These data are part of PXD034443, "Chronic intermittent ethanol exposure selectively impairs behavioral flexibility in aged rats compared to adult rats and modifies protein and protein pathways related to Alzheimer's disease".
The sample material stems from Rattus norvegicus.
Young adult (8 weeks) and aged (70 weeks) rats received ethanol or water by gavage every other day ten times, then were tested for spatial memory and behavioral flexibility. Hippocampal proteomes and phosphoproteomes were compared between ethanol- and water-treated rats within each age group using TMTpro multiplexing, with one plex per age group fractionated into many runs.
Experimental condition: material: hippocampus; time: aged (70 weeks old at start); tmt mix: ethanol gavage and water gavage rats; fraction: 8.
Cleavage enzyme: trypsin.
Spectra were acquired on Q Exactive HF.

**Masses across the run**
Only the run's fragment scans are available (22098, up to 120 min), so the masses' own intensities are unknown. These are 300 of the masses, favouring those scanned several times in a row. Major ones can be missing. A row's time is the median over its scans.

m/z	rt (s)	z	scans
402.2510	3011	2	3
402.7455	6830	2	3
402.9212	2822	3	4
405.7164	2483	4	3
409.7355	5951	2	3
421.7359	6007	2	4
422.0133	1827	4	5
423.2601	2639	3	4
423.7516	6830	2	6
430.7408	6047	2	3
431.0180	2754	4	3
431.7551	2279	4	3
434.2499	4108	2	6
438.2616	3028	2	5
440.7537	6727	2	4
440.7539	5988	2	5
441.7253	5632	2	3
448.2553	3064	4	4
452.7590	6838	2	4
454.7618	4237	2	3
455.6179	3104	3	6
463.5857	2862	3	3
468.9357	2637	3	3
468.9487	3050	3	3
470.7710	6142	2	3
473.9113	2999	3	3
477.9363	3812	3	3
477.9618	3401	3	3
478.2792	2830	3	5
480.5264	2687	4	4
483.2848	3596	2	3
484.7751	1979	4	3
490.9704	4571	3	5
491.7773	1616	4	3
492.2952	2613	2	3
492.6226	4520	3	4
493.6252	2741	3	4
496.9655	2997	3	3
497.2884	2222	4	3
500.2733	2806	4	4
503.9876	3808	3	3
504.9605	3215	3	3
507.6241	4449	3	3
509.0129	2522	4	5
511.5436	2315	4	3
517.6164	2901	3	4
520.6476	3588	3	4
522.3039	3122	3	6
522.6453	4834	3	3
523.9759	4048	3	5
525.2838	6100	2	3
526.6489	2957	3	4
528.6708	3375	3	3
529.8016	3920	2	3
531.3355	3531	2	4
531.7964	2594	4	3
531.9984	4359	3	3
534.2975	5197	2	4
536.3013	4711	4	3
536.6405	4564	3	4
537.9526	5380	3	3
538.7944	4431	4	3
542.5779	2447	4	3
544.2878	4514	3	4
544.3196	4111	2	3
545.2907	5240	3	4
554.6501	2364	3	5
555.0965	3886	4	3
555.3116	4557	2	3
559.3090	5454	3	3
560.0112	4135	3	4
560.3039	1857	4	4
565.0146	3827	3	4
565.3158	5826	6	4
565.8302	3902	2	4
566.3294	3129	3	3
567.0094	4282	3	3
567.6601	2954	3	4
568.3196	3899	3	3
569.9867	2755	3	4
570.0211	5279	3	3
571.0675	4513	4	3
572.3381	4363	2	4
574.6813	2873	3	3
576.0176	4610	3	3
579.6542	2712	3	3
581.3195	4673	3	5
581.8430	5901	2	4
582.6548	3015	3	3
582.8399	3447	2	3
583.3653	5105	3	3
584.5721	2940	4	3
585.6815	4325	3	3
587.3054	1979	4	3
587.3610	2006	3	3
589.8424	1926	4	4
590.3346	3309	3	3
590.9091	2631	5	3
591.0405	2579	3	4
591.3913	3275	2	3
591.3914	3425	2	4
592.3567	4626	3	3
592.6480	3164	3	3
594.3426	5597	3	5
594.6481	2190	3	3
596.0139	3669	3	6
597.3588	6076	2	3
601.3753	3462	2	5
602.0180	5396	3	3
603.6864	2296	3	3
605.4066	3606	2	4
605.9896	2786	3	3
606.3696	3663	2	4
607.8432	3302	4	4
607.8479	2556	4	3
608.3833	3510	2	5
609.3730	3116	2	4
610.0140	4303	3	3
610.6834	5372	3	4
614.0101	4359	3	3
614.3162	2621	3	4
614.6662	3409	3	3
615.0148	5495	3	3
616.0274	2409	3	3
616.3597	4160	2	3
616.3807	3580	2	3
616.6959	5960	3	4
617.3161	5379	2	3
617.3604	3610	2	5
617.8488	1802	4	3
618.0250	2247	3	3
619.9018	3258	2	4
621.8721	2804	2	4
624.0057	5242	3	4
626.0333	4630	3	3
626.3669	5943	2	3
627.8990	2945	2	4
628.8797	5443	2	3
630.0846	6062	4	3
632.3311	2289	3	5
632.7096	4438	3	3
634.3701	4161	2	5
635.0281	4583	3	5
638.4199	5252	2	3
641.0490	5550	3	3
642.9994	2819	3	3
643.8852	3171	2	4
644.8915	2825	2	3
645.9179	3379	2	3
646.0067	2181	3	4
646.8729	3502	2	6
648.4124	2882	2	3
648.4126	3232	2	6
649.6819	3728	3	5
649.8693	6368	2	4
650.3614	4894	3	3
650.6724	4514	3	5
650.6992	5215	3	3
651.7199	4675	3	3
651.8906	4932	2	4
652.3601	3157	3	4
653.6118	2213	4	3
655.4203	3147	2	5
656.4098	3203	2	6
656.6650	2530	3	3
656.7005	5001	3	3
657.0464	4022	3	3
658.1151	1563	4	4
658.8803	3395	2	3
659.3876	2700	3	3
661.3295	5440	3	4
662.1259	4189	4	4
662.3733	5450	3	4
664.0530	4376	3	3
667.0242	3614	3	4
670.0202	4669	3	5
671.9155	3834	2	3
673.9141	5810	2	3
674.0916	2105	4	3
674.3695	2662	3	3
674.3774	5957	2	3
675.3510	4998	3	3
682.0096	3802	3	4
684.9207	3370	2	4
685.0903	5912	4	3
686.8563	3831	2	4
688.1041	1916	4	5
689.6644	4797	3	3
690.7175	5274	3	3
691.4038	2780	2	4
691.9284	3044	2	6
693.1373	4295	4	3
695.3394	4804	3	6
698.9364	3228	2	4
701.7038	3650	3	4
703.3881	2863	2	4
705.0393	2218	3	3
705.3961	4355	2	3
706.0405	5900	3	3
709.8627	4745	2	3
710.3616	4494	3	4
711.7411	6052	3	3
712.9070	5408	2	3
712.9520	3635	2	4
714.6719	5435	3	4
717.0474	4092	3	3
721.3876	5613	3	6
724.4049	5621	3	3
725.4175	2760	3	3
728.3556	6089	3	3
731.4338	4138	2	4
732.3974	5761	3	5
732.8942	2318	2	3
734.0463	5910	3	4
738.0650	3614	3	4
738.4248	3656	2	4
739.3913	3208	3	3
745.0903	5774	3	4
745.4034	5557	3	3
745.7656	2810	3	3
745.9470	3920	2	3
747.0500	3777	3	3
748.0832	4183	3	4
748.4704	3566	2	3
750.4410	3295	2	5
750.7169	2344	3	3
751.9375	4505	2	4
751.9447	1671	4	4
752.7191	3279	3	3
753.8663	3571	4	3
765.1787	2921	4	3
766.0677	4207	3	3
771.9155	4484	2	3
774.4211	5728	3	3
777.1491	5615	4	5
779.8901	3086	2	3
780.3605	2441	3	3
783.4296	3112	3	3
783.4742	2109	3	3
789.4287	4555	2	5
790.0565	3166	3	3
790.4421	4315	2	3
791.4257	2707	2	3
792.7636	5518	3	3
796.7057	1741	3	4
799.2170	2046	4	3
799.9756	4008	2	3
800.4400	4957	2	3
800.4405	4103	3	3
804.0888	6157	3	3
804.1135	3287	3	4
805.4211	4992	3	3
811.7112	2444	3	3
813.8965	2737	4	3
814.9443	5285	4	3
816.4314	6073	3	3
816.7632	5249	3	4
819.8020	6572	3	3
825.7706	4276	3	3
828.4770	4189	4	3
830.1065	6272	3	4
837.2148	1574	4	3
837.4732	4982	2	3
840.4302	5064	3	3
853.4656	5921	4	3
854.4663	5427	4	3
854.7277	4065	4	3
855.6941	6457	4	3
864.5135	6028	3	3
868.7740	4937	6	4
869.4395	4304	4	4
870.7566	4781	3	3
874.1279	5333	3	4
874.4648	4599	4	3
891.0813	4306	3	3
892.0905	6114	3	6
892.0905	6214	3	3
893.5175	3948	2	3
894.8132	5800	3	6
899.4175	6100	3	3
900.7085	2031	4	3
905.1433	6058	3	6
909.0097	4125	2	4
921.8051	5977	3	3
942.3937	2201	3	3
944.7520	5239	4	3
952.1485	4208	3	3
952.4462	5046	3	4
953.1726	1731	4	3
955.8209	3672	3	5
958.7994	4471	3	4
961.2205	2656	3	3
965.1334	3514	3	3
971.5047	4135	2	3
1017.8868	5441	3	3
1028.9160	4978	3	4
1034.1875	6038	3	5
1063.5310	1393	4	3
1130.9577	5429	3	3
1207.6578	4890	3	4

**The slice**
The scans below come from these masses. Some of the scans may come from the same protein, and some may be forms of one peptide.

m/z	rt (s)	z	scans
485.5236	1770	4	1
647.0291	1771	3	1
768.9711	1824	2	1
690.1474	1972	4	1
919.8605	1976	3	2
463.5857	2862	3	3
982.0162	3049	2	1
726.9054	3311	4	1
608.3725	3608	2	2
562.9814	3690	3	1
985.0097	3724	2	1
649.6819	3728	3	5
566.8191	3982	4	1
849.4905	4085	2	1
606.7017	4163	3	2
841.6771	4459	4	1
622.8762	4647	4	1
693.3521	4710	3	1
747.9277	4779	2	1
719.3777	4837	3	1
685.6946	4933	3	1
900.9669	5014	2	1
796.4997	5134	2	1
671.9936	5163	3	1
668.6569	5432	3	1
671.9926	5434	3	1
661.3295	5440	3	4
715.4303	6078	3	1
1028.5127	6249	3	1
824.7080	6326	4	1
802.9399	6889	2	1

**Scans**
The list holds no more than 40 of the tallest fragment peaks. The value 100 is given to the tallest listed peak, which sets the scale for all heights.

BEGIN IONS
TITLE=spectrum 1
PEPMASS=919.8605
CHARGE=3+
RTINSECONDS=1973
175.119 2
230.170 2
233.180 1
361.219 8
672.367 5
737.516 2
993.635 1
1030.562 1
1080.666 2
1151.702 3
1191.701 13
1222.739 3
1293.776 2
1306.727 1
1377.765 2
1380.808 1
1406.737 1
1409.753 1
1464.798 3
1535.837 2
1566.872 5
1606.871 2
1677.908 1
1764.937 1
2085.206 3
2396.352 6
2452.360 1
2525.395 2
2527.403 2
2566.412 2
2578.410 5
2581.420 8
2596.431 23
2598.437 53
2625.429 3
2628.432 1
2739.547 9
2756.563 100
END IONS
Peptide call: [TMTpro]-K[TMTpro]QQSAAASADSK[TMTpro]PVDVSR
Certainty: 0.99
Lower-ranked matches: none
Assigned peaks:
- 175.119: y1
- 361.219: y3
- 672.367: y6
- 737.516: b1
- 993.635: b3
- 1080.666: b4
- 1151.702: b5
- 1191.701: y8
- 1222.739: b6
- 1293.776: b7
- 1306.727: y9
- 1377.765: y10
- 1380.808: b8
- 1464.798: y11
- 1535.837: y12
- 1566.872: b10
- 1606.871: y13
- 1677.908: y14
- 1764.937: y15
- 2566.412: b17-NH3

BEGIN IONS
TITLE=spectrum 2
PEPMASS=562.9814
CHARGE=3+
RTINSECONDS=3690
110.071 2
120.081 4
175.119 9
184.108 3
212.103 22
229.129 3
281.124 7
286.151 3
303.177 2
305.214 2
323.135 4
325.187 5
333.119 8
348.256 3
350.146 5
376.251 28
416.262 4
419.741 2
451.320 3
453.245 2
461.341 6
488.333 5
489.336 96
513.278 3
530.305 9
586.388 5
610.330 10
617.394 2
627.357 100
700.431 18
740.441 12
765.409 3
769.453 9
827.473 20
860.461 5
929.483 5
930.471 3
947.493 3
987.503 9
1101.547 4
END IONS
Peptide call: [TMTpro]-ALPNC[Carbamidomethyl]SLPNLQR
Certainty: 0.99
Lower-ranked matches: none
Assigned peaks:
- 175.119: y1
- 184.108: internal-PN-CO
- 212.103: internal-PN
- 286.151: y2-NH3
- 303.177: y2
- 305.214: cleaved tag
- 325.187: internal-LPN
- 348.256: a1
- 376.251: b1
- 416.262: y3
- 453.245: internal-PNLQ
- 461.341: a2
- 489.336: b2
- 513.278: y4-NH3
- 530.305: y4
- 586.388: b3
- 610.330: y5-NH3
- 627.357: y5
- 700.431: b4
- 740.441: y6
- 827.473: y7
- 860.461: b5
- 929.483: b6-H2O
- 930.471: b6-NH3
- 947.493: b6
- 987.503: y8
- 1101.547: y9

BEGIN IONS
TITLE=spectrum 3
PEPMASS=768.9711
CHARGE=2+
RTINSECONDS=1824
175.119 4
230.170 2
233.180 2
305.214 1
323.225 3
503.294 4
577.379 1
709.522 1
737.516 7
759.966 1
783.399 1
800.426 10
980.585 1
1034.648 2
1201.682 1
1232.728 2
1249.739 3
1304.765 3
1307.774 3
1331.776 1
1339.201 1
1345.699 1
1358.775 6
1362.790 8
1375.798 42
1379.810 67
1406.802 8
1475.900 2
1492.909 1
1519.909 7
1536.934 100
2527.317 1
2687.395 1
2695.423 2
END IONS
Peptide call: [TMTpro]-K[TMTpro]PAETNLR
Certainty: 0.90
Lower-ranked matches: none
Assigned peaks:
- 175.119: y1
- 305.214: cleaved tag
- 503.294: y4
- 709.522: a1
- 737.516: b1
- 759.966: precursor-H2O^2+
- 783.399: y7-NH3
- 800.426: y7
- 1034.648: b4
- 1249.739: b6
- 1536.934: precursor

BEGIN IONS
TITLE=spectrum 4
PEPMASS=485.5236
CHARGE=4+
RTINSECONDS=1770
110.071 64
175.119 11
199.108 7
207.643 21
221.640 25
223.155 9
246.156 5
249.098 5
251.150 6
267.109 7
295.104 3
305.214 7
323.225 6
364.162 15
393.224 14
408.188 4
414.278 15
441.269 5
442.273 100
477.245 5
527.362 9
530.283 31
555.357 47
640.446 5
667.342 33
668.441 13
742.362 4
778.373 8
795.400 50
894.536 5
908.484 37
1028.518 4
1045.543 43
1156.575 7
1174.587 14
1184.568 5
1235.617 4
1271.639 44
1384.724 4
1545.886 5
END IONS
Peptide call: [TMTpro]-HLLPEHIQHHFAR
Certainty: 0.99
Lower-ranked matches: none
Assigned peaks:
- 110.071: imm H
- 175.119: y1
- 221.640: b1^2+
- 223.155: internal-HI-CO
- 246.156: y2
- 249.098: internal-EH-H2O
- 251.150: internal-HI
- 267.109: internal-EH
- 305.214: cleaved tag
- 364.162: internal-PEH
- 393.224: y3
- 414.278: a1
- 442.273: b1
- 477.245: internal-LPEH
- 527.362: a2
- 530.283: y4
- 555.357: b2
- 640.446: a3
- 667.342: y5
- 668.441: b3
- 742.362: internal-PEHIQH
- 778.373: y6-NH3
- 795.400: y6
- 894.536: b5
- 908.484: y7
- 1028.518: y8-NH3
- 1045.543: y8
- 1156.575: y9-H2O
- 1174.587: y9
- 1271.639: y10
- 1384.724: y11

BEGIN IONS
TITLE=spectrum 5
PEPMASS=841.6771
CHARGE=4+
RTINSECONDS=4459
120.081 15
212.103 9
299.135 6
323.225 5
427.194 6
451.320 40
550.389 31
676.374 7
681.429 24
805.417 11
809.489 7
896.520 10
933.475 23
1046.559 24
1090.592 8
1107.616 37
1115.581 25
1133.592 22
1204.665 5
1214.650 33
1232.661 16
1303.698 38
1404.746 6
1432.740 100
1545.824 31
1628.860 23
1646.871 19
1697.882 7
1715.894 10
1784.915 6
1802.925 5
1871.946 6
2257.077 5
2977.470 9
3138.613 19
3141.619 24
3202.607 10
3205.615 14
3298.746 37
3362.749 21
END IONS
Peptide call: [TMTpro]-AYHEQLSVAEITSSC[Carbamidomethyl]FEPNSQMVK[TMTpro]
Certainty: 0.99
Lower-ranked matches: none
Assigned peaks:
- 120.081: imm F
- 212.103: internal-PN
- 299.135: internal-PNS
- 427.194: internal-PNSQ
- 451.320: y1
- 550.389: y2
- 676.374: b3
- 681.429: y3
- 805.417: b4
- 809.489: y4
- 896.520: y5
- 933.475: b5
- 1046.559: b6
- 1090.592: y7-NH3
- 1107.616: y7
- 1115.581: b7-H2O
- 1133.592: b7
- 1204.665: a8
- 1214.650: b8-H2O
- 1232.661: b8
- 1303.698: b9
- 1404.746: a10
- 1432.740: b10
- 1545.824: b11
- 1628.860: b12-H2O
- 1646.871: b12
- 1715.894: b13-H2O
- 1802.925: b14-H2O
- 2257.077: b17

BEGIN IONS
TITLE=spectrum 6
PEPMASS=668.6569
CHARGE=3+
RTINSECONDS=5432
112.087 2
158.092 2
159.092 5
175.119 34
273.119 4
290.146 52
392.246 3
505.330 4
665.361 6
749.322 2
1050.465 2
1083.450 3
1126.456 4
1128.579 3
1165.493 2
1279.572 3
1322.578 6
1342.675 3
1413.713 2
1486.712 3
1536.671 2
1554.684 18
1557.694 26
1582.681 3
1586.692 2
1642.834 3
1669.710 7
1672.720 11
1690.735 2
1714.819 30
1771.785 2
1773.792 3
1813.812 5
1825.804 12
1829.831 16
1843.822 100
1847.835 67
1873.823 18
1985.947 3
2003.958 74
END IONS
Peptide call: no reliable match

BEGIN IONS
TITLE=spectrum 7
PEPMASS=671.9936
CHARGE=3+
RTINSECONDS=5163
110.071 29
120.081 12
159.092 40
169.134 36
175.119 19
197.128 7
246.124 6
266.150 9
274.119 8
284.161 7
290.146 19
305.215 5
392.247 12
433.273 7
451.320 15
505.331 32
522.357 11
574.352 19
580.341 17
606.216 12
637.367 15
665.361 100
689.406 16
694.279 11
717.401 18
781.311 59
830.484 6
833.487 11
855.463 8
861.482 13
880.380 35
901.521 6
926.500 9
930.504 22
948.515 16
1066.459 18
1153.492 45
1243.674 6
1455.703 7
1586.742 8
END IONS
Peptide call: [TMTpro]-SLC[Carbamidomethyl]PVSWVSAW[Dioxidation]DDR
Certainty: 0.85
Lower-ranked matches: none
Assigned peaks:
- 159.092: imm W
- 169.134: internal-PV-CO
- 175.119: y1
- 197.128: internal-PV
- 246.124: internal-SW-CO
- 266.150: internal-PVS-H2O
- 274.119: internal-SW
- 284.161: internal-PVS
- 290.146: y2
- 305.215: cleaved tag
- 392.247: b1
- 505.331: b2
- 606.216: y4-NH3
- 637.367: a3
- 665.361: b3
- 694.279: y5
- 781.311: y6
- 833.487: a5
- 861.482: b5
- 880.380: y7
- 930.504: b6-H2O
- 948.515: b6
- 1066.459: y8
- 1153.492: y9

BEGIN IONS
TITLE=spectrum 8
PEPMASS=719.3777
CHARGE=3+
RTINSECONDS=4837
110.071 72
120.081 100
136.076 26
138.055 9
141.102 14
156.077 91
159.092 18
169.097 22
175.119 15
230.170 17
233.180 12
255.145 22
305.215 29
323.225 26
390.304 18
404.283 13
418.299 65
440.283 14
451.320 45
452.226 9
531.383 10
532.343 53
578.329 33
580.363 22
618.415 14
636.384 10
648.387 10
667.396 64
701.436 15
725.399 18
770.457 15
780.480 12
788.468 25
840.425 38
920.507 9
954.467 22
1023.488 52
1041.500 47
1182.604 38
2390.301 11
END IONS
Peptide call: [TMTpro]-LC[Carbamidomethyl]FDNSFSTISEK[TMTpro]
Certainty: 0.99
Lower-ranked matches: none
Assigned peaks:
- 120.081: imm F
- 305.215: cleaved tag
- 390.304: a1
- 418.299: b1
- 451.320: y1
- 578.329: b2
- 580.363: y2
- 667.396: y3
- 725.399: b3
- 780.480: y4
- 840.425: b4
- 954.467: b5
- 1023.488: b6-H2O
- 1041.500: b6

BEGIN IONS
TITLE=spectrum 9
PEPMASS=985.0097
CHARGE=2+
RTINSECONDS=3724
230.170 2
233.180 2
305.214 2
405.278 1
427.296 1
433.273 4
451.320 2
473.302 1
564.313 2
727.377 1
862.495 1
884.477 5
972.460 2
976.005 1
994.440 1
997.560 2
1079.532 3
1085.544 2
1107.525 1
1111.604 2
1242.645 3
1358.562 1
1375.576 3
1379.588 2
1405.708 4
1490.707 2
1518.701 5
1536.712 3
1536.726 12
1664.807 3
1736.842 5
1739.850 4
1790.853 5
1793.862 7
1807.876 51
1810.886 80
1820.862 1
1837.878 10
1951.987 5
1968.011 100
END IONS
Peptide call: [TMTpro]-QMYMNLPQGEK[TMTpro] and a sodium ion in place of a proton (+21.982 Da), position not fixed by the fragments
Certainty: 0.40
Lower-ranked matches: none
Assigned peaks:
- 305.214: cleaved tag
- 405.278: a1
- 433.273: b1
- 451.320: y1
- 564.313: b2
- 727.377: b3
- 884.477: y5
- 972.460: b5
- 976.005: precursor-H2O^2+
- 997.560: y6
- 1085.544: b6
- 1111.604: y7
- 1242.645: y8
- 1405.708: y9
- 1490.707: a10
- 1518.701: b10

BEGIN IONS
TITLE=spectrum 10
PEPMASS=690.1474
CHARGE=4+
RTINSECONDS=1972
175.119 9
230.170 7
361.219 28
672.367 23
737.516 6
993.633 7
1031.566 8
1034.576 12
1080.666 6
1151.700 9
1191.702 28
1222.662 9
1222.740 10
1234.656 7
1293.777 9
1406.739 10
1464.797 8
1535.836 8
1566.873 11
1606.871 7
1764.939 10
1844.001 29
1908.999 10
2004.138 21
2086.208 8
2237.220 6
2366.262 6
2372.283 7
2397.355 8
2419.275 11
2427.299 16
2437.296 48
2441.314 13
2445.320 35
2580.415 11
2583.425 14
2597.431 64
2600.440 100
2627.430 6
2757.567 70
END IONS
Same neutral mass as scan 1, in a different charge state and at about the same time. Shared peaks include that scan's y1, y3, y6, y8, y11, y12, y13 and y15.
Peptide call: [TMTpro]-K[TMTpro]QQSAAASADSK[TMTpro]PVDVSR
Certainty: 0.99
Lower-ranked matches: none
Assigned peaks:
- 175.119: y1
- 361.219: y3
- 672.367: y6
- 737.516: b1
- 993.633: b3
- 1080.666: b4
- 1151.700: b5
- 1191.702: y8
- 1222.740: b6
- 1293.777: b7
- 1464.797: y11
- 1535.836: y12
- 1566.873: b10
- 1606.871: y13
- 1764.939: y15
- 2086.208: b12
- 2397.355: b15
- 2757.567: precursor

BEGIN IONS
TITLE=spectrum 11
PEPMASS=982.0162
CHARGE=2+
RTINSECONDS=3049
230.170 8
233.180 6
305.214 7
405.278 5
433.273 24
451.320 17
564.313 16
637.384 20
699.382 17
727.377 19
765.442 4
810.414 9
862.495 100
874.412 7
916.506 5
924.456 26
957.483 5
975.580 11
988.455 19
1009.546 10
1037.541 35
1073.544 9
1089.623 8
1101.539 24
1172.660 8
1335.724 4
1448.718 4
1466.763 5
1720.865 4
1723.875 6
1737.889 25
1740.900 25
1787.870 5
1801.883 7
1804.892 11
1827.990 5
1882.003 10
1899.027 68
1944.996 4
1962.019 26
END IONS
Peptide call: [TMTpro]-QMYM[Oxidation]NLPQGEK[TMTpro]
Certainty: 0.99
Lower-ranked matches: none
Assigned peaks:
- 305.214: cleaved tag
- 405.278: a1
- 433.273: b1
- 451.320: y1
- 564.313: b2
- 637.384: y3
- 699.382: a3
- 727.377: b3
- 765.442: y4
- 810.414: b4-CH4SO
- 862.495: y5
- 874.412: b4
- 924.456: b5-CH4SO
- 975.580: y6
- 988.455: b5
- 1037.541: b6-CH4SO
- 1073.544: a6
- 1089.623: y7
- 1101.539: b6
- 1172.660: y8-CH4SO
- 1335.724: y9-CH4SO
- 1448.718: b10-CH4SO
- 1466.763: y10-CH4SO

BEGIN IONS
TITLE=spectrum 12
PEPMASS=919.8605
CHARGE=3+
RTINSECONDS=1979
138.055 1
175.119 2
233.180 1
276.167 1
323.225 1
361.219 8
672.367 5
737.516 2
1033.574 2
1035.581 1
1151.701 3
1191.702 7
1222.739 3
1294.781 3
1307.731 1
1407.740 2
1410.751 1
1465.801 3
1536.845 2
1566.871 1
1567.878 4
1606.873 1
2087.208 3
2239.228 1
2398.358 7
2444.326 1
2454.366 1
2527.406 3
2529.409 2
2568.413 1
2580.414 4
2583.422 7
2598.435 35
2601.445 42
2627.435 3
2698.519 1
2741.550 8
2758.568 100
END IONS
Same precursor as scan 1 and at about the same time. The peaks in common include that scan's b5, b6, b10, y1, y3, y6, y8 and y13.
Peptide call: [TMTpro]-K[TMTpro]QQSAAASADSK[TMTpro]PVDVSR
Certainty: 0.90
Lower-ranked matches: none
Assigned peaks:
- 175.119: y1
- 361.219: y3
- 672.367: y6
- 737.516: b1
- 1151.701: b5
- 1191.702: y8
- 1222.739: b6
- 1566.871: b10
- 1606.873: y13

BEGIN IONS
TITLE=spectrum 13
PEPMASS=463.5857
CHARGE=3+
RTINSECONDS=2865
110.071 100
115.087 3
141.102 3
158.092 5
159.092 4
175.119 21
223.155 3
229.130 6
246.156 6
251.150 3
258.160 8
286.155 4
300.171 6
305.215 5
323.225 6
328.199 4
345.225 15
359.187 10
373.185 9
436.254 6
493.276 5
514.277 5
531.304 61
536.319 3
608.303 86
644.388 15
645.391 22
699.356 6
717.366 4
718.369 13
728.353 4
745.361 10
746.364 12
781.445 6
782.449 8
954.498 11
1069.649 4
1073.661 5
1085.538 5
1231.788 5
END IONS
Peptide call: [TMTpro]-MGDHLWVAR
Certainty: 0.99
Lower-ranked matches: none
Assigned peaks:
- 110.071: imm H
- 158.092: y1-NH3
- 159.092: imm W
- 175.119: y1
- 223.155: internal-HL-CO
- 229.130: y2-NH3
- 246.156: y2
- 251.150: internal-HL
- 258.160: internal-WV-CO
- 286.155: internal-WV
- 300.171: internal-LW
- 305.215: cleaved tag
- 328.199: y3-NH3
- 345.225: y3
- 373.185: b4^2+
- 436.254: b1
- 493.276: b2
- 514.277: y4-NH3
- 531.304: y4
- 608.303: b3
- 644.388: y5
- 717.366: a4
- 745.361: b4
- 781.445: y6

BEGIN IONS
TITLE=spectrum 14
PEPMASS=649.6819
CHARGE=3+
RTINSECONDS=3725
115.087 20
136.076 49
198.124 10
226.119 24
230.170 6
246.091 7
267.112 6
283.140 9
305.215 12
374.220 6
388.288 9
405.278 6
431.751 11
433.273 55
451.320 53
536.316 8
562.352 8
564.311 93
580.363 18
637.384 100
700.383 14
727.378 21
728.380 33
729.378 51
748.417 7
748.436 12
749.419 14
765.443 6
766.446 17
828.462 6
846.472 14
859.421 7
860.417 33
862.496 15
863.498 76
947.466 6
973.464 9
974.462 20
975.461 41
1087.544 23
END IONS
Compared with scan 11, the neutral mass is about 15.99 Da lighter. The peaks in common include scan 11's b1, b2, b3, y1, y3, y4 and y5.
Peptide call: [TMTpro]-QMYMNLPQGEK[TMTpro]
Certainty: 0.99
Lower-ranked matches: none
Assigned peaks:
- 136.076: imm Y
- 198.124: internal-PQ-CO
- 226.119: internal-PQ
- 246.091: internal-MN
- 283.140: internal-PQG
- 305.215: cleaved tag
- 374.220: y4-H2O^2+
- 405.278: a1
- 431.751: y5^2+
- 433.273: b1
- 451.320: y1
- 536.316: a2
- 562.352: y2-H2O
- 564.311: b2
- 580.363: y2
- 637.384: y3
- 727.378: b3
- 748.417: y4-NH3
- 765.443: y4
- 862.496: y5

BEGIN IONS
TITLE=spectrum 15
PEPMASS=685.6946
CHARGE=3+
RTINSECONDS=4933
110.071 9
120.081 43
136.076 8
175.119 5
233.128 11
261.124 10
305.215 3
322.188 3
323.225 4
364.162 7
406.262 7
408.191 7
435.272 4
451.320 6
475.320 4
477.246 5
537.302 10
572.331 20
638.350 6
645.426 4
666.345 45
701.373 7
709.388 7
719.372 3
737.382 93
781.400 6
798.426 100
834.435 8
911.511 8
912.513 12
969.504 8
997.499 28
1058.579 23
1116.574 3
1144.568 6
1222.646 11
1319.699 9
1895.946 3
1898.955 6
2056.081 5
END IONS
Peptide call: [TMTpro]-TMEAPYFLPEHIFR
Certainty: 0.99
Lower-ranked matches: none
Assigned peaks:
- 110.071: imm H
- 120.081: imm F
- 136.076: imm Y
- 175.119: y1
- 233.128: internal-PY-CO
- 261.124: internal-PY
- 305.215: cleaved tag
- 322.188: y2
- 364.162: internal-PEH
- 406.262: b1
- 408.191: internal-PYF
- 435.272: y3
- 477.246: internal-LPEH
- 537.302: b2
- 572.331: y4
- 638.350: a3
- 666.345: b3
- 701.373: y5
- 709.388: a4
- 719.372: b4-H2O
- 737.382: b4
- 781.400: y6-NH3
- 798.426: y6
- 834.435: b5
- 911.511: y7
- 969.504: a6
- 997.499: b6
- 1058.579: y8
- 1116.574: a7
- 1144.568: b7

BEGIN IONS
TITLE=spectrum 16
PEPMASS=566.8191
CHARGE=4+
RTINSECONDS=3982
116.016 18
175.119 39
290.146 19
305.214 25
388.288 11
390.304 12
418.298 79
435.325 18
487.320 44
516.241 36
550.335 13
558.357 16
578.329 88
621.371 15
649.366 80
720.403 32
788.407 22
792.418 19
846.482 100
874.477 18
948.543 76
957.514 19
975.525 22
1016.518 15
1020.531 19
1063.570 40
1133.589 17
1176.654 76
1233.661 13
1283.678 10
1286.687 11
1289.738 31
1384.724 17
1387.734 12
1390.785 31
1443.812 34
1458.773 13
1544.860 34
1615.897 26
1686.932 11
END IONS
Peptide call: [TMTpro]-LC[Carbamidomethyl]AAT[Dehydrated]ATILDK[TMTpro]PEDR
Certainty: 0.60
Lower-ranked matches: [TMTpro]-LC[Carbamidomethyl]AATAT[Dehydrated]ILDK[TMTpro]PEDR - 0.25
Positional isomers that this scan does not fully resolve.
Assigned peaks, assuming the first:
- 175.119: y1
- 290.146: y2
- 305.214: cleaved tag
- 390.304: a1
- 418.298: b1
- 516.241: y4
- 550.335: a2
- 578.329: b2
- 621.371: a3
- 649.366: b3
- 720.403: b4
- 846.482: a6
- 874.477: b6
- 948.543: y5
- 957.514: b7-H2O
- 975.525: b7
- 1063.570: y6
- 1176.654: y7
- 1289.738: y8
- 1390.785: y9
- 1443.812: y10-H2O
- 1544.860: y11
- 1615.897: y12
- 1686.932: y13

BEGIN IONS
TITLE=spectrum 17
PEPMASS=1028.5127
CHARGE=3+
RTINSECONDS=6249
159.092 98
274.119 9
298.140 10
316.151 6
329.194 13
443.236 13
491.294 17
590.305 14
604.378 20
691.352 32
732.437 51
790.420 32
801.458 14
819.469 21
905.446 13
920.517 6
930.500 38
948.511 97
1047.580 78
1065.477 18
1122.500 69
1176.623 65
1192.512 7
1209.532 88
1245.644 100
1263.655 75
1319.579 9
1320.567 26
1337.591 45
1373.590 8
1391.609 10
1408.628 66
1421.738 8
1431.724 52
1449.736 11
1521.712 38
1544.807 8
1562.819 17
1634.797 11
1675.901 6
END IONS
Peptide call: [TMTpro]-WLQSEVESWLLAQSGC[Carbamidomethyl]DVTFNGPR
Certainty: 0.99
Lower-ranked matches: none
Assigned peaks:
- 159.092: imm W
- 274.119: internal-SW
- 298.140: internal-SEV-H2O
- 316.151: internal-SEV
- 329.194: y3
- 443.236: y4
- 491.294: b1
- 590.305: y5
- 604.378: b2
- 691.352: y6
- 732.437: b3
- 790.420: y7
- 801.458: b4-H2O
- 819.469: b4
- 905.446: y8
- 920.517: a5
- 930.500: b5-H2O
- 948.511: b5
- 1047.580: b6
- 1065.477: y9
- 1122.500: y10
- 1176.623: b7
- 1192.512: y11-NH3
- 1209.532: y11
- 1245.644: b8-H2O
- 1263.655: b8
- 1319.579: y12-H2O
- 1320.567: y12-NH3
- 1337.591: y12
- 1391.609: y13-NH3
- 1408.628: y13
- 1421.738: a9
- 1431.724: b9-H2O
- 1449.736: b9
- 1521.712: y14
- 1544.807: b10-H2O
- 1562.819: b10
- 1634.797: y15
- 1675.901: b11

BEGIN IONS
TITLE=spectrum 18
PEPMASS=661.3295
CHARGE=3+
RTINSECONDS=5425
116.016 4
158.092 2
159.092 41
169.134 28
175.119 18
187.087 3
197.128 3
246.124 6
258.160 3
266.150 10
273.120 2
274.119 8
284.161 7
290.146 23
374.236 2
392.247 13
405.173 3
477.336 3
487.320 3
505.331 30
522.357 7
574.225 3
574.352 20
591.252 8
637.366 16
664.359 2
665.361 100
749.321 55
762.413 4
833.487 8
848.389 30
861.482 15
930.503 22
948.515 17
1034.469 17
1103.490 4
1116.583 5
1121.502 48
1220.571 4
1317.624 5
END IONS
Relative to scan 7, the neutral mass is about 31.99 Da lighter. The peaks in common include that scan's b1, b2, b3, b5, b6, y1 and y2. Moved by the same mass: that scan's y6 to 749.321, y7 to 848.389, y8 to 1034.469, y9 to 1121.502.
Peptide call: [TMTpro]-SLC[Carbamidomethyl]PVSWVSAWDDR
Certainty: 0.99
Lower-ranked matches: none
Assigned peaks:
- 158.092: y1-NH3
- 159.092: imm W
- 169.134: internal-PV-CO
- 175.119: y1
- 197.128: internal-PV
- 246.124: internal-SW-CO
- 266.150: internal-PVS-H2O
- 273.120: y2-NH3
- 274.119: internal-SW
- 284.161: internal-PVS
- 290.146: y2
- 392.247: b1
- 405.173: y3
- 477.336: a2
- 487.320: b2-H2O
- 505.331: b2
- 574.225: y4-NH3
- 591.252: y4
- 637.366: a3
- 665.361: b3
- 749.321: y6
- 762.413: b4
- 833.487: a5
- 848.389: y7
- 861.482: b5
- 930.503: b6-H2O
- 948.515: b6
- 1034.469: y8
- 1103.490: y9-H2O
- 1116.583: b7-H2O
- 1121.502: y9
- 1220.571: y10
- 1317.624: y11

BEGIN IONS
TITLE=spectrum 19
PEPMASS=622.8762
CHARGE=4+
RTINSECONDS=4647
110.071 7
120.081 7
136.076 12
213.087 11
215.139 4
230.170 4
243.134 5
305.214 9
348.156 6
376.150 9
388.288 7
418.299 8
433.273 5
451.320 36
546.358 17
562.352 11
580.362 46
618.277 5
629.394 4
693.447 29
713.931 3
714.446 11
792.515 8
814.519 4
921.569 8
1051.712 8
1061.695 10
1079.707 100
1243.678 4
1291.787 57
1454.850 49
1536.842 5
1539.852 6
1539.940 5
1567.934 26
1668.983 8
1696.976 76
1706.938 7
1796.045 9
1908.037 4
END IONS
Peptide call: [TMTpro]-LQTK[TMTpro]PDYLEVLEK[TMTpro]
Certainty: 0.99
Lower-ranked matches: none
Assigned peaks:
- 136.076: imm Y
- 213.087: internal-PD
- 215.139: internal-LE-CO
- 243.134: internal-LE
- 305.214: cleaved tag
- 376.150: internal-PDY
- 418.299: b1
- 451.320: y1
- 546.358: b2
- 562.352: y2-H2O
- 580.362: y2
- 618.277: internal-PDYLE
- 629.394: b3-H2O
- 693.447: y3
- 792.515: y4
- 1051.712: a4
- 1061.695: b4-H2O
- 1079.707: b4
- 1291.787: b6
- 1454.850: b7
- 1539.940: a8
- 1567.934: b8
- 1668.983: a9
- 1696.976: b9
- 1796.045: b10

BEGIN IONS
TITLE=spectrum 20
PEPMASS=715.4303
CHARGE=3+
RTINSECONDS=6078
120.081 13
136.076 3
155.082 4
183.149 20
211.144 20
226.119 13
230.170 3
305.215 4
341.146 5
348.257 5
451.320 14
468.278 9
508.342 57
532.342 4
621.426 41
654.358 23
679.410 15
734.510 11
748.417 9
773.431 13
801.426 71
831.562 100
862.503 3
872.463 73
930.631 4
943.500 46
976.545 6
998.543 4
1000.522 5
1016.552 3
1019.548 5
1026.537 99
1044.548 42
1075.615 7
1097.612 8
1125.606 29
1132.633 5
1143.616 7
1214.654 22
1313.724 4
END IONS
Peptide call: [TMTpro]-YWFAATVAVPLIGK[TMTpro]
Certainty: 0.99
Lower-ranked matches: none
Assigned peaks:
- 120.081: imm F
- 136.076: imm Y
- 183.149: internal-PL-CO
- 211.144: internal-PL
- 305.215: cleaved tag
- 451.320: y1
- 468.278: b1
- 508.342: y2
- 621.426: y3
- 654.358: b2
- 734.510: y4
- 773.431: a3
- 801.426: b3
- 831.562: y5
- 872.463: b4
- 930.631: y6
- 943.500: b5
- 1016.552: a6
- 1026.537: b6-H2O
- 1044.548: b6
- 1125.606: b7-H2O
- 1143.616: b7
- 1214.654: b8
- 1313.724: b9

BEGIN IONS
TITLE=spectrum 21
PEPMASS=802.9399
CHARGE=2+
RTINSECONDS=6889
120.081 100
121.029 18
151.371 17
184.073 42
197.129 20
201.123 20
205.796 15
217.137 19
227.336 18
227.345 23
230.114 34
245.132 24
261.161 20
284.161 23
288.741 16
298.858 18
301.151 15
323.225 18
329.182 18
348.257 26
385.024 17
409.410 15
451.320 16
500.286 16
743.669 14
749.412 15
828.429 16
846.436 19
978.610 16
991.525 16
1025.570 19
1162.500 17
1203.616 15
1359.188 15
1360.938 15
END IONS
Peptide call: no reliable match

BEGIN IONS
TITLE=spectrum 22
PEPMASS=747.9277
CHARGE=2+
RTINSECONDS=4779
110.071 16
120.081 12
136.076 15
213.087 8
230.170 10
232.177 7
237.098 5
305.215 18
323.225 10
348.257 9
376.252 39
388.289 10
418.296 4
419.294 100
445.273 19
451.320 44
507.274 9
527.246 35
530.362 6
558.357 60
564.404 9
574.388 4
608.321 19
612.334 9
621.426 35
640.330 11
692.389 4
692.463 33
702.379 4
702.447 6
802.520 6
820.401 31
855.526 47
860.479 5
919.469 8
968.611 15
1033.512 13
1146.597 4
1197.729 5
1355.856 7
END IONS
Peptide call: [TMTpro]-AC[Trioxidation]LYAGIK[TMTpro]
Certainty: 0.90
Lower-ranked matches: none
Assigned peaks:
- 136.076: imm Y
- 305.215: cleaved tag
- 348.257: a1
- 376.252: b1
- 451.320: y1
- 527.246: b2
- 564.404: y2
- 612.334: a3
- 621.426: y3
- 640.330: b3
- 692.463: y4
- 855.526: y5
- 968.611: y6

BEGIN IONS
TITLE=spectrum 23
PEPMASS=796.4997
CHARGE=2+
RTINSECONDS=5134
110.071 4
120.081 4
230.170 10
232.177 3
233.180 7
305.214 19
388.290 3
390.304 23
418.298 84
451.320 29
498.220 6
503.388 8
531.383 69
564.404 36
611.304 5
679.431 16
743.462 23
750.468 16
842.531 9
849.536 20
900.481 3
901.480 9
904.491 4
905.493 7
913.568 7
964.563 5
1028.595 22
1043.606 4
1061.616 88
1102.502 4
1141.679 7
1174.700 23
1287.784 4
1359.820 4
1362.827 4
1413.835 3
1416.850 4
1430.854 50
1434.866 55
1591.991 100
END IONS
Peptide call: [TMTpro]-IIPDVADLK[TMTpro]
Certainty: 0.99
Lower-ranked matches: none
Assigned peaks:
- 305.214: cleaved tag
- 390.304: a1
- 418.298: b1
- 451.320: y1
- 498.220: internal-PDVAD
- 503.388: a2
- 531.383: b2
- 564.404: y2
- 611.304: internal-PDVADL
- 679.431: y3
- 743.462: b4
- 750.468: y4
- 842.531: b5
- 849.536: y5
- 913.568: b6
- 964.563: y6
- 1028.595: b7
- 1043.606: y7-H2O
- 1061.616: y7
- 1141.679: b8
- 1174.700: y8
- 1591.991: precursor

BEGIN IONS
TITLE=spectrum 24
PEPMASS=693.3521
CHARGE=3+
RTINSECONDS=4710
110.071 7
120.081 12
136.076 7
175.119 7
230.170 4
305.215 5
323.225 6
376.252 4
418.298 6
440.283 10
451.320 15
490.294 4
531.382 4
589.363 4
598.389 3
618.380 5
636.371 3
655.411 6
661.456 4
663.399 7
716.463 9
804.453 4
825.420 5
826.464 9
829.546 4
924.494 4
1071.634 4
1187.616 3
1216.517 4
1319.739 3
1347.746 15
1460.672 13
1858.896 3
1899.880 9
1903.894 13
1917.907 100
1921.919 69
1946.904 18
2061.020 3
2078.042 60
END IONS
Peptide call: unassigned

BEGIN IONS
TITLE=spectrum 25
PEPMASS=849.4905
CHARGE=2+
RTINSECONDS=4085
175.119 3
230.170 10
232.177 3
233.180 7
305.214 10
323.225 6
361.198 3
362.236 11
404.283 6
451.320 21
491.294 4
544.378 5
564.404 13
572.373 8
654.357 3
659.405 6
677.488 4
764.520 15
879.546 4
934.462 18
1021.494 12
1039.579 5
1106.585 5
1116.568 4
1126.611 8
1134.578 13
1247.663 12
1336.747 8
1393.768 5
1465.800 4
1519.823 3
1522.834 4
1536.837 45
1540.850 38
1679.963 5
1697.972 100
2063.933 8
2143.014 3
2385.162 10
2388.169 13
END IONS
Peptide call: [TMTpro]-GPLSC[Carbamidomethyl]DSILK[TMTpro]
Certainty: 0.99
Lower-ranked matches: none
Assigned peaks:
- 305.214: cleaved tag
- 362.236: b1
- 451.320: y1
- 544.378: a3
- 564.404: y2
- 572.373: b3
- 659.405: b4
- 677.488: y3
- 764.520: y4
- 879.546: y5
- 934.462: b6
- 1021.494: b7
- 1039.579: y6
- 1106.585: a8
- 1116.568: b8-H2O
- 1126.611: y7
- 1134.578: b8
- 1247.663: b9
- 1336.747: y9
- 1697.972: precursor

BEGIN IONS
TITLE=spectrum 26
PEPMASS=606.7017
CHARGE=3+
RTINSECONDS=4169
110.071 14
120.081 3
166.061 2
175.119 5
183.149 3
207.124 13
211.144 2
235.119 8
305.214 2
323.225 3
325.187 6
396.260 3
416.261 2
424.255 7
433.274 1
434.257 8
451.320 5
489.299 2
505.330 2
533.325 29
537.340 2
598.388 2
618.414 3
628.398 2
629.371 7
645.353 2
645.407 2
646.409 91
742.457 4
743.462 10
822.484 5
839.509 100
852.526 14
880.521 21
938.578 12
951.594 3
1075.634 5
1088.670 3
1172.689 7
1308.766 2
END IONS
Peptide call: [TMTpro]-EVLPHVPLNVIQR
Certainty: 0.99
Lower-ranked matches: none
Assigned peaks:
- 110.071: imm H
- 175.119: y1
- 183.149: internal-LP-CO
- 207.124: internal-PH-CO
- 211.144: internal-LP
- 235.119: internal-PH
- 305.214: cleaved tag
- 325.187: internal-PLN
- 416.261: y3
- 424.255: internal-VPLN
- 434.257: b1
- 505.330: a2
- 533.325: b2
- 537.340: internal-PLNVI
- 618.414: a3
- 628.398: b3-H2O
- 629.371: y5
- 646.409: b3
- 742.457: y6
- 743.462: b4
- 839.509: y7
- 852.526: a5
- 880.521: b5
- 938.578: y8
- 1075.634: y9
- 1172.689: y10

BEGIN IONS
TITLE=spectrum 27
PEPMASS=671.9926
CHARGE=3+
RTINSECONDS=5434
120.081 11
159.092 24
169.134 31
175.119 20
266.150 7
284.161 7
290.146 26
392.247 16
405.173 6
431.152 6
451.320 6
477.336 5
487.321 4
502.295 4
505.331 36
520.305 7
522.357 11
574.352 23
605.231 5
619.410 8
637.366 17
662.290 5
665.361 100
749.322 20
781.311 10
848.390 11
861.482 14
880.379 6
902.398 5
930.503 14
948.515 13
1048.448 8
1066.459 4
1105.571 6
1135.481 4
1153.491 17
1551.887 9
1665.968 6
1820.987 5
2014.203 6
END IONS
Same precursor as scan 7, but 5 min later. A modification may sit on another residue here, which would move the fragments between the two sites. The peaks in common include that scan's b2, b3, b5, b6, y1, y2, y8 and y9.
Peptide call: [TMTpro]-SLC[Carbamidomethyl]PVSW[Dioxidation]VSAWDDR
Certainty: 0.85
Lower-ranked matches: none
Assigned peaks:
- 159.092: imm W
- 175.119: y1
- 266.150: internal-PVS-H2O
- 284.161: internal-PVS
- 290.146: y2
- 392.247: b1
- 405.173: y3
- 477.336: a2
- 487.321: b2-H2O
- 505.331: b2
- 637.366: a3
- 662.290: y5
- 665.361: b3
- 749.322: y6
- 848.390: y7
- 861.482: b5
- 930.503: b6-H2O
- 948.515: b6
- 1048.448: y8-H2O
- 1066.459: y8
- 1135.481: y9-H2O
- 1153.491: y9

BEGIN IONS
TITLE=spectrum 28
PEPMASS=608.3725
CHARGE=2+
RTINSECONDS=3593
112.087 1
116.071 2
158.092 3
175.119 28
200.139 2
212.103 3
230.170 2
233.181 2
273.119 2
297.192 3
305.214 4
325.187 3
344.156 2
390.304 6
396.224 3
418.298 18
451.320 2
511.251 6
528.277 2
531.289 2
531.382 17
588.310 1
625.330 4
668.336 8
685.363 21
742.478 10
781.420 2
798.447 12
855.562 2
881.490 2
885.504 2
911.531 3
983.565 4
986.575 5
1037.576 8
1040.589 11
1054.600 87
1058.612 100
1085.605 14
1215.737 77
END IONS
Peptide call: [TMTpro]-IIPGGIADR
Certainty: 0.99
Lower-ranked matches: none
Assigned peaks:
- 112.087: imm R-NH3
- 158.092: y1-NH3
- 175.119: y1
- 212.103: internal-PGG
- 273.119: y2-NH3
- 305.214: cleaved tag
- 325.187: internal-IPGG
- 344.156: y3-NH3
- 390.304: a1
- 396.224: internal-PGGIA
- 418.298: b1
- 511.251: internal-PGGIAD
- 531.289: y5
- 531.382: b2
- 588.310: y6
- 668.336: y7-NH3
- 685.363: y7
- 742.478: b5
- 781.420: y8-NH3
- 798.447: y8
- 855.562: b6
- 1215.737: precursor

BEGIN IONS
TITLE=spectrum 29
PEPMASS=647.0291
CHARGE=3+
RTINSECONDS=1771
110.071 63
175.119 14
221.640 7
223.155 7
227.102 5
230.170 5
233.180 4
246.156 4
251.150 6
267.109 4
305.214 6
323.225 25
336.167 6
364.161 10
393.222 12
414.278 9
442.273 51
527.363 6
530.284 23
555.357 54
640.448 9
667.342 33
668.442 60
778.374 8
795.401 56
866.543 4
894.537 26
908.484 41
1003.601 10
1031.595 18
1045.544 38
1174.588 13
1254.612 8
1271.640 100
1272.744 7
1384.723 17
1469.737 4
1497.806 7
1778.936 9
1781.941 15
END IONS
Same neutral mass as scan 4, in a different charge state and at about the same time. Shared peaks include scan 4's y4, y5, y6, y7, y8, y9, y10 and y11.
Peptide call: [TMTpro]-HLLPEHIQHHFAR
Certainty: 0.99
Lower-ranked matches: none
Assigned peaks:
- 110.071: imm H
- 175.119: y1
- 221.640: b1^2+
- 223.155: internal-HI-CO
- 227.102: internal-PE
- 246.156: y2
- 251.150: internal-HI
- 267.109: internal-EH
- 305.214: cleaved tag
- 364.161: internal-PEH
- 393.222: y3
- 414.278: a1
- 442.273: b1
- 527.363: a2
- 530.284: y4
- 555.357: b2
- 640.448: a3
- 667.342: y5
- 668.442: b3
- 778.374: y6-NH3
- 795.401: y6
- 866.543: a5
- 894.537: b5
- 908.484: y7
- 1003.601: a6
- 1031.595: b6
- 1045.544: y8
- 1174.588: y9
- 1254.612: y10-NH3
- 1271.640: y10
- 1272.744: b8
- 1384.723: y11
- 1497.806: y12

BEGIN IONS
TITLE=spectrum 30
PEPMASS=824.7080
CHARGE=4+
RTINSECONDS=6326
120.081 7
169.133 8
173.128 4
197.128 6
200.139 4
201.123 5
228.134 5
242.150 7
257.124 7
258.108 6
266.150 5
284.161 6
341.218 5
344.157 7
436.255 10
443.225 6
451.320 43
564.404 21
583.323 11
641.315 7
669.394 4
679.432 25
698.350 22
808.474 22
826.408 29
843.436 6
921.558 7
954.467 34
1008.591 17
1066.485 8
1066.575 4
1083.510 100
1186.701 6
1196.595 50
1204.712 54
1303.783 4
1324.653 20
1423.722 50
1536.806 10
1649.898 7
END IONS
Peptide call: [TMTpro]-MFDQQEIQVLISGAQVPVSLEDLK[TMTpro]
Certainty: 0.99
Lower-ranked matches: none
Assigned peaks:
- 120.081: imm F
- 169.133: internal-VP-CO
- 173.128: internal-IS-CO
- 197.128: internal-VP
- 200.139: internal-QV-CO
- 201.123: internal-IS
- 228.134: internal-QV
- 242.150: internal-IQ
- 257.124: internal-QQ
- 258.108: internal-QE
- 266.150: internal-PVS-H2O
- 284.161: internal-PVS
- 341.218: internal-IQV
- 344.157: internal-SGAQ
- 436.255: b1
- 451.320: y1
- 564.404: y2
- 583.323: b2
- 641.315: internal-PVSLED
- 679.432: y3
- 698.350: b3
- 808.474: y4
- 826.408: b4
- 921.558: y5
- 954.467: b5
- 1008.591: y6
- 1066.485: b6-NH3
- 1083.510: b6
- 1186.701: y8-H2O
- 1196.595: b7
- 1204.712: y8
- 1303.783: y9
- 1324.653: b8
- 1423.722: b9
- 1536.806: b10
- 1649.898: b11

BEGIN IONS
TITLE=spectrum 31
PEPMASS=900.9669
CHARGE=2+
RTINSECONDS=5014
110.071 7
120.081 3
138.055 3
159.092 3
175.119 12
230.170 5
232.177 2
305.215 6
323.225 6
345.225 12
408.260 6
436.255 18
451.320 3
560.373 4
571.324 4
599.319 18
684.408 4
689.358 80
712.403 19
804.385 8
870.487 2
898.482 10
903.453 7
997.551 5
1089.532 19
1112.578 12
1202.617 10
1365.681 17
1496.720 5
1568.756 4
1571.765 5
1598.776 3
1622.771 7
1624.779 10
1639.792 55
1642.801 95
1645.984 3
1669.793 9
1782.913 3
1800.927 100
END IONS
Peptide call: [TMTpro]-MYIWVDGTGEGLR
Certainty: 0.99
Lower-ranked matches: none
Assigned peaks:
- 159.092: imm W
- 175.119: y1
- 305.215: cleaved tag
- 345.225: y3
- 408.260: a1
- 436.255: b1
- 571.324: a2
- 599.319: b2
- 684.408: a3
- 689.358: y7
- 712.403: b3
- 804.385: y8
- 870.487: a4
- 898.482: b4
- 903.453: y9
- 997.551: b5
- 1089.532: y10
- 1112.578: b6
- 1202.617: y11
- 1365.681: y12
- 1800.927: precursor

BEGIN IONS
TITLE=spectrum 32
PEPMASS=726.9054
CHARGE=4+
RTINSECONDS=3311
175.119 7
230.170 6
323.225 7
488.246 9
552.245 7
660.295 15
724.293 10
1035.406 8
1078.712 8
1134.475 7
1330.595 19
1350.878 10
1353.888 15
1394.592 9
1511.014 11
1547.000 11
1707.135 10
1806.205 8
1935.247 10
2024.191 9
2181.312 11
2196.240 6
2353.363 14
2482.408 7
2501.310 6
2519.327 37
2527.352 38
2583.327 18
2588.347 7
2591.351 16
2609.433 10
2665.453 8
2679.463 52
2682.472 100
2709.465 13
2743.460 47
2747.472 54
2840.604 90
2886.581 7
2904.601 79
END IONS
Peptide call: [TMTpro]-IK[TMTpro]VEK[TMTpro]PVVEMDGDEM[Oxidation]TR
Certainty: 0.90
Lower-ranked matches: none
Assigned peaks:
- 175.119: y1
- 488.246: y4-CH4SO
- 552.245: y4
- 660.295: y6-CH4SO
- 724.293: y6
- 1035.406: y9-CH4SO
- 1078.712: b4
- 1134.475: y10-CH4SO
- 1330.595: y12-CH4SO
- 1394.592: y12
- 1511.014: b5
- 1707.135: b7
- 1806.205: b8
- 1935.247: b9
- 2181.312: b11
- 2353.363: b13
- 2482.408: b14
- 2904.601: precursor

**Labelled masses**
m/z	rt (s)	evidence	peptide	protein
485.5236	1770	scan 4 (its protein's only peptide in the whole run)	[TMTpro]-HLLPEHIQHHFAR	Mipep (rests on one peptide)
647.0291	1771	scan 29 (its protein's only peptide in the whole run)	[TMTpro]-HLLPEHIQHHFAR	Mipep (rests on one peptide)
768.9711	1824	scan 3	[TMTpro]-K[TMTpro]PAETNLR	Glul
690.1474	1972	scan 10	[TMTpro]-K[TMTpro]QQSAAASADSK[TMTpro]PVDVSR	Aimp1
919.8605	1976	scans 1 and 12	[TMTpro]-K[TMTpro]QQSAAASADSK[TMTpro]PVDVSR	Aimp1
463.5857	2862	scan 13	[TMTpro]-MGDHLWVAR	Glul
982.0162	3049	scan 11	[TMTpro]-QMYM[Oxidation]NLPQGEK[TMTpro]	Glul
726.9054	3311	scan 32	[TMTpro]-IK[TMTpro]VEK[TMTpro]PVVEMDGDEM[Oxidation]TR	Idh2
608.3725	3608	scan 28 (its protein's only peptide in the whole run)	[TMTpro]-IIPGGIADR	Lin7c (rests on one peptide)
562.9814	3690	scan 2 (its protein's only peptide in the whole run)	[TMTpro]-ALPNC[Carbamidomethyl]SLPNLQR	Ttc39c (rests on one peptide)
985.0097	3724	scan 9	[TMTpro]-QMYMNLPQGEK[TMTpro] with a sodium ion in place of a proton (+21.982 Da) (unlocalised) (only a guess)	Glul, if the peptide is right
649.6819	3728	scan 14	[TMTpro]-QMYMNLPQGEK[TMTpro]	Glul
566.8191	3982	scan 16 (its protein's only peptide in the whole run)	[TMTpro]-LC[Carbamidomethyl]AAT[Dehydrated]ATILDK[TMTpro]PEDR (site uncertain)	Ddt (rests on one peptide)
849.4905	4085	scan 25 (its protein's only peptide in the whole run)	[TMTpro]-GPLSC[Carbamidomethyl]DSILK[TMTpro]	Gak (rests on one peptide)
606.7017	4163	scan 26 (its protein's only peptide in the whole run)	[TMTpro]-EVLPHVPLNVIQR	Aup1 (rests on one peptide)
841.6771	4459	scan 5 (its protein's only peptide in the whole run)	[TMTpro]-AYHEQLSVAEITSSC[Carbamidomethyl]FEPNSQMVK[TMTpro]	Tuba8 (rests on one peptide)
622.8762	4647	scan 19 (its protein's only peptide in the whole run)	[TMTpro]-LQTK[TMTpro]PDYLEVLEK[TMTpro]	Slitrk3 (rests on one peptide)
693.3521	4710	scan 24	no label	-
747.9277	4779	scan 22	[TMTpro]-AC[Trioxidation]LYAGIK[TMTpro]	Glul
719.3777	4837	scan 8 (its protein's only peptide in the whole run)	[TMTpro]-LC[Carbamidomethyl]FDNSFSTISEK[TMTpro]	Tmed1 (rests on one peptide)
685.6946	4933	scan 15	[TMTpro]-TMEAPYFLPEHIFR	Efr3a
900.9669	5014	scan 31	[TMTpro]-MYIWVDGTGEGLR	Glul
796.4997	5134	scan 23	[TMTpro]-IIPDVADLK[TMTpro]	Efr3a
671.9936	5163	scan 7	[TMTpro]-SLC[Carbamidomethyl]PVSWVSAW[Dioxidation]DDR	Cox6b1
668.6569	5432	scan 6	no label	-
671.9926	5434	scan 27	[TMTpro]-SLC[Carbamidomethyl]PVSW[Dioxidation]VSAWDDR	Cox6b1
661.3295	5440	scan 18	[TMTpro]-SLC[Carbamidomethyl]PVSWVSAWDDR	Cox6b1
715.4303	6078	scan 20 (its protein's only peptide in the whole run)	[TMTpro]-YWFAATVAVPLIGK[TMTpro]	Derlin (A0ABK0LU34) (rests on one peptide)
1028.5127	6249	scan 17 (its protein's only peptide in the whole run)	[TMTpro]-WLQSEVESWLLAQSGC[Carbamidomethyl]DVTFNGPR	Tmem143 (rests on one peptide)
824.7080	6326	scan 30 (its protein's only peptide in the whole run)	[TMTpro]-MFDQQEIQVLISGAQVPVSLEDLK[TMTpro]	Ube3c (rests on one peptide)
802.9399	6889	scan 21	no label	-

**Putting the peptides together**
- Scans 3, 11, 13, 14, 22 and 31: 5 peptides of Glutamine synthetase (Glul, P09606). These scans cover residues 15-25, 29-41, 107-114, 182-189 and 214-222 of its 373 residues. Scan 9 may belong here too.
- Scans 15 and 23: 2 peptides of EFR3 homolog A (Efr3a, A0ABK0LXL3). These scans cover residues 526-534 and 654-667 of its 846 residues.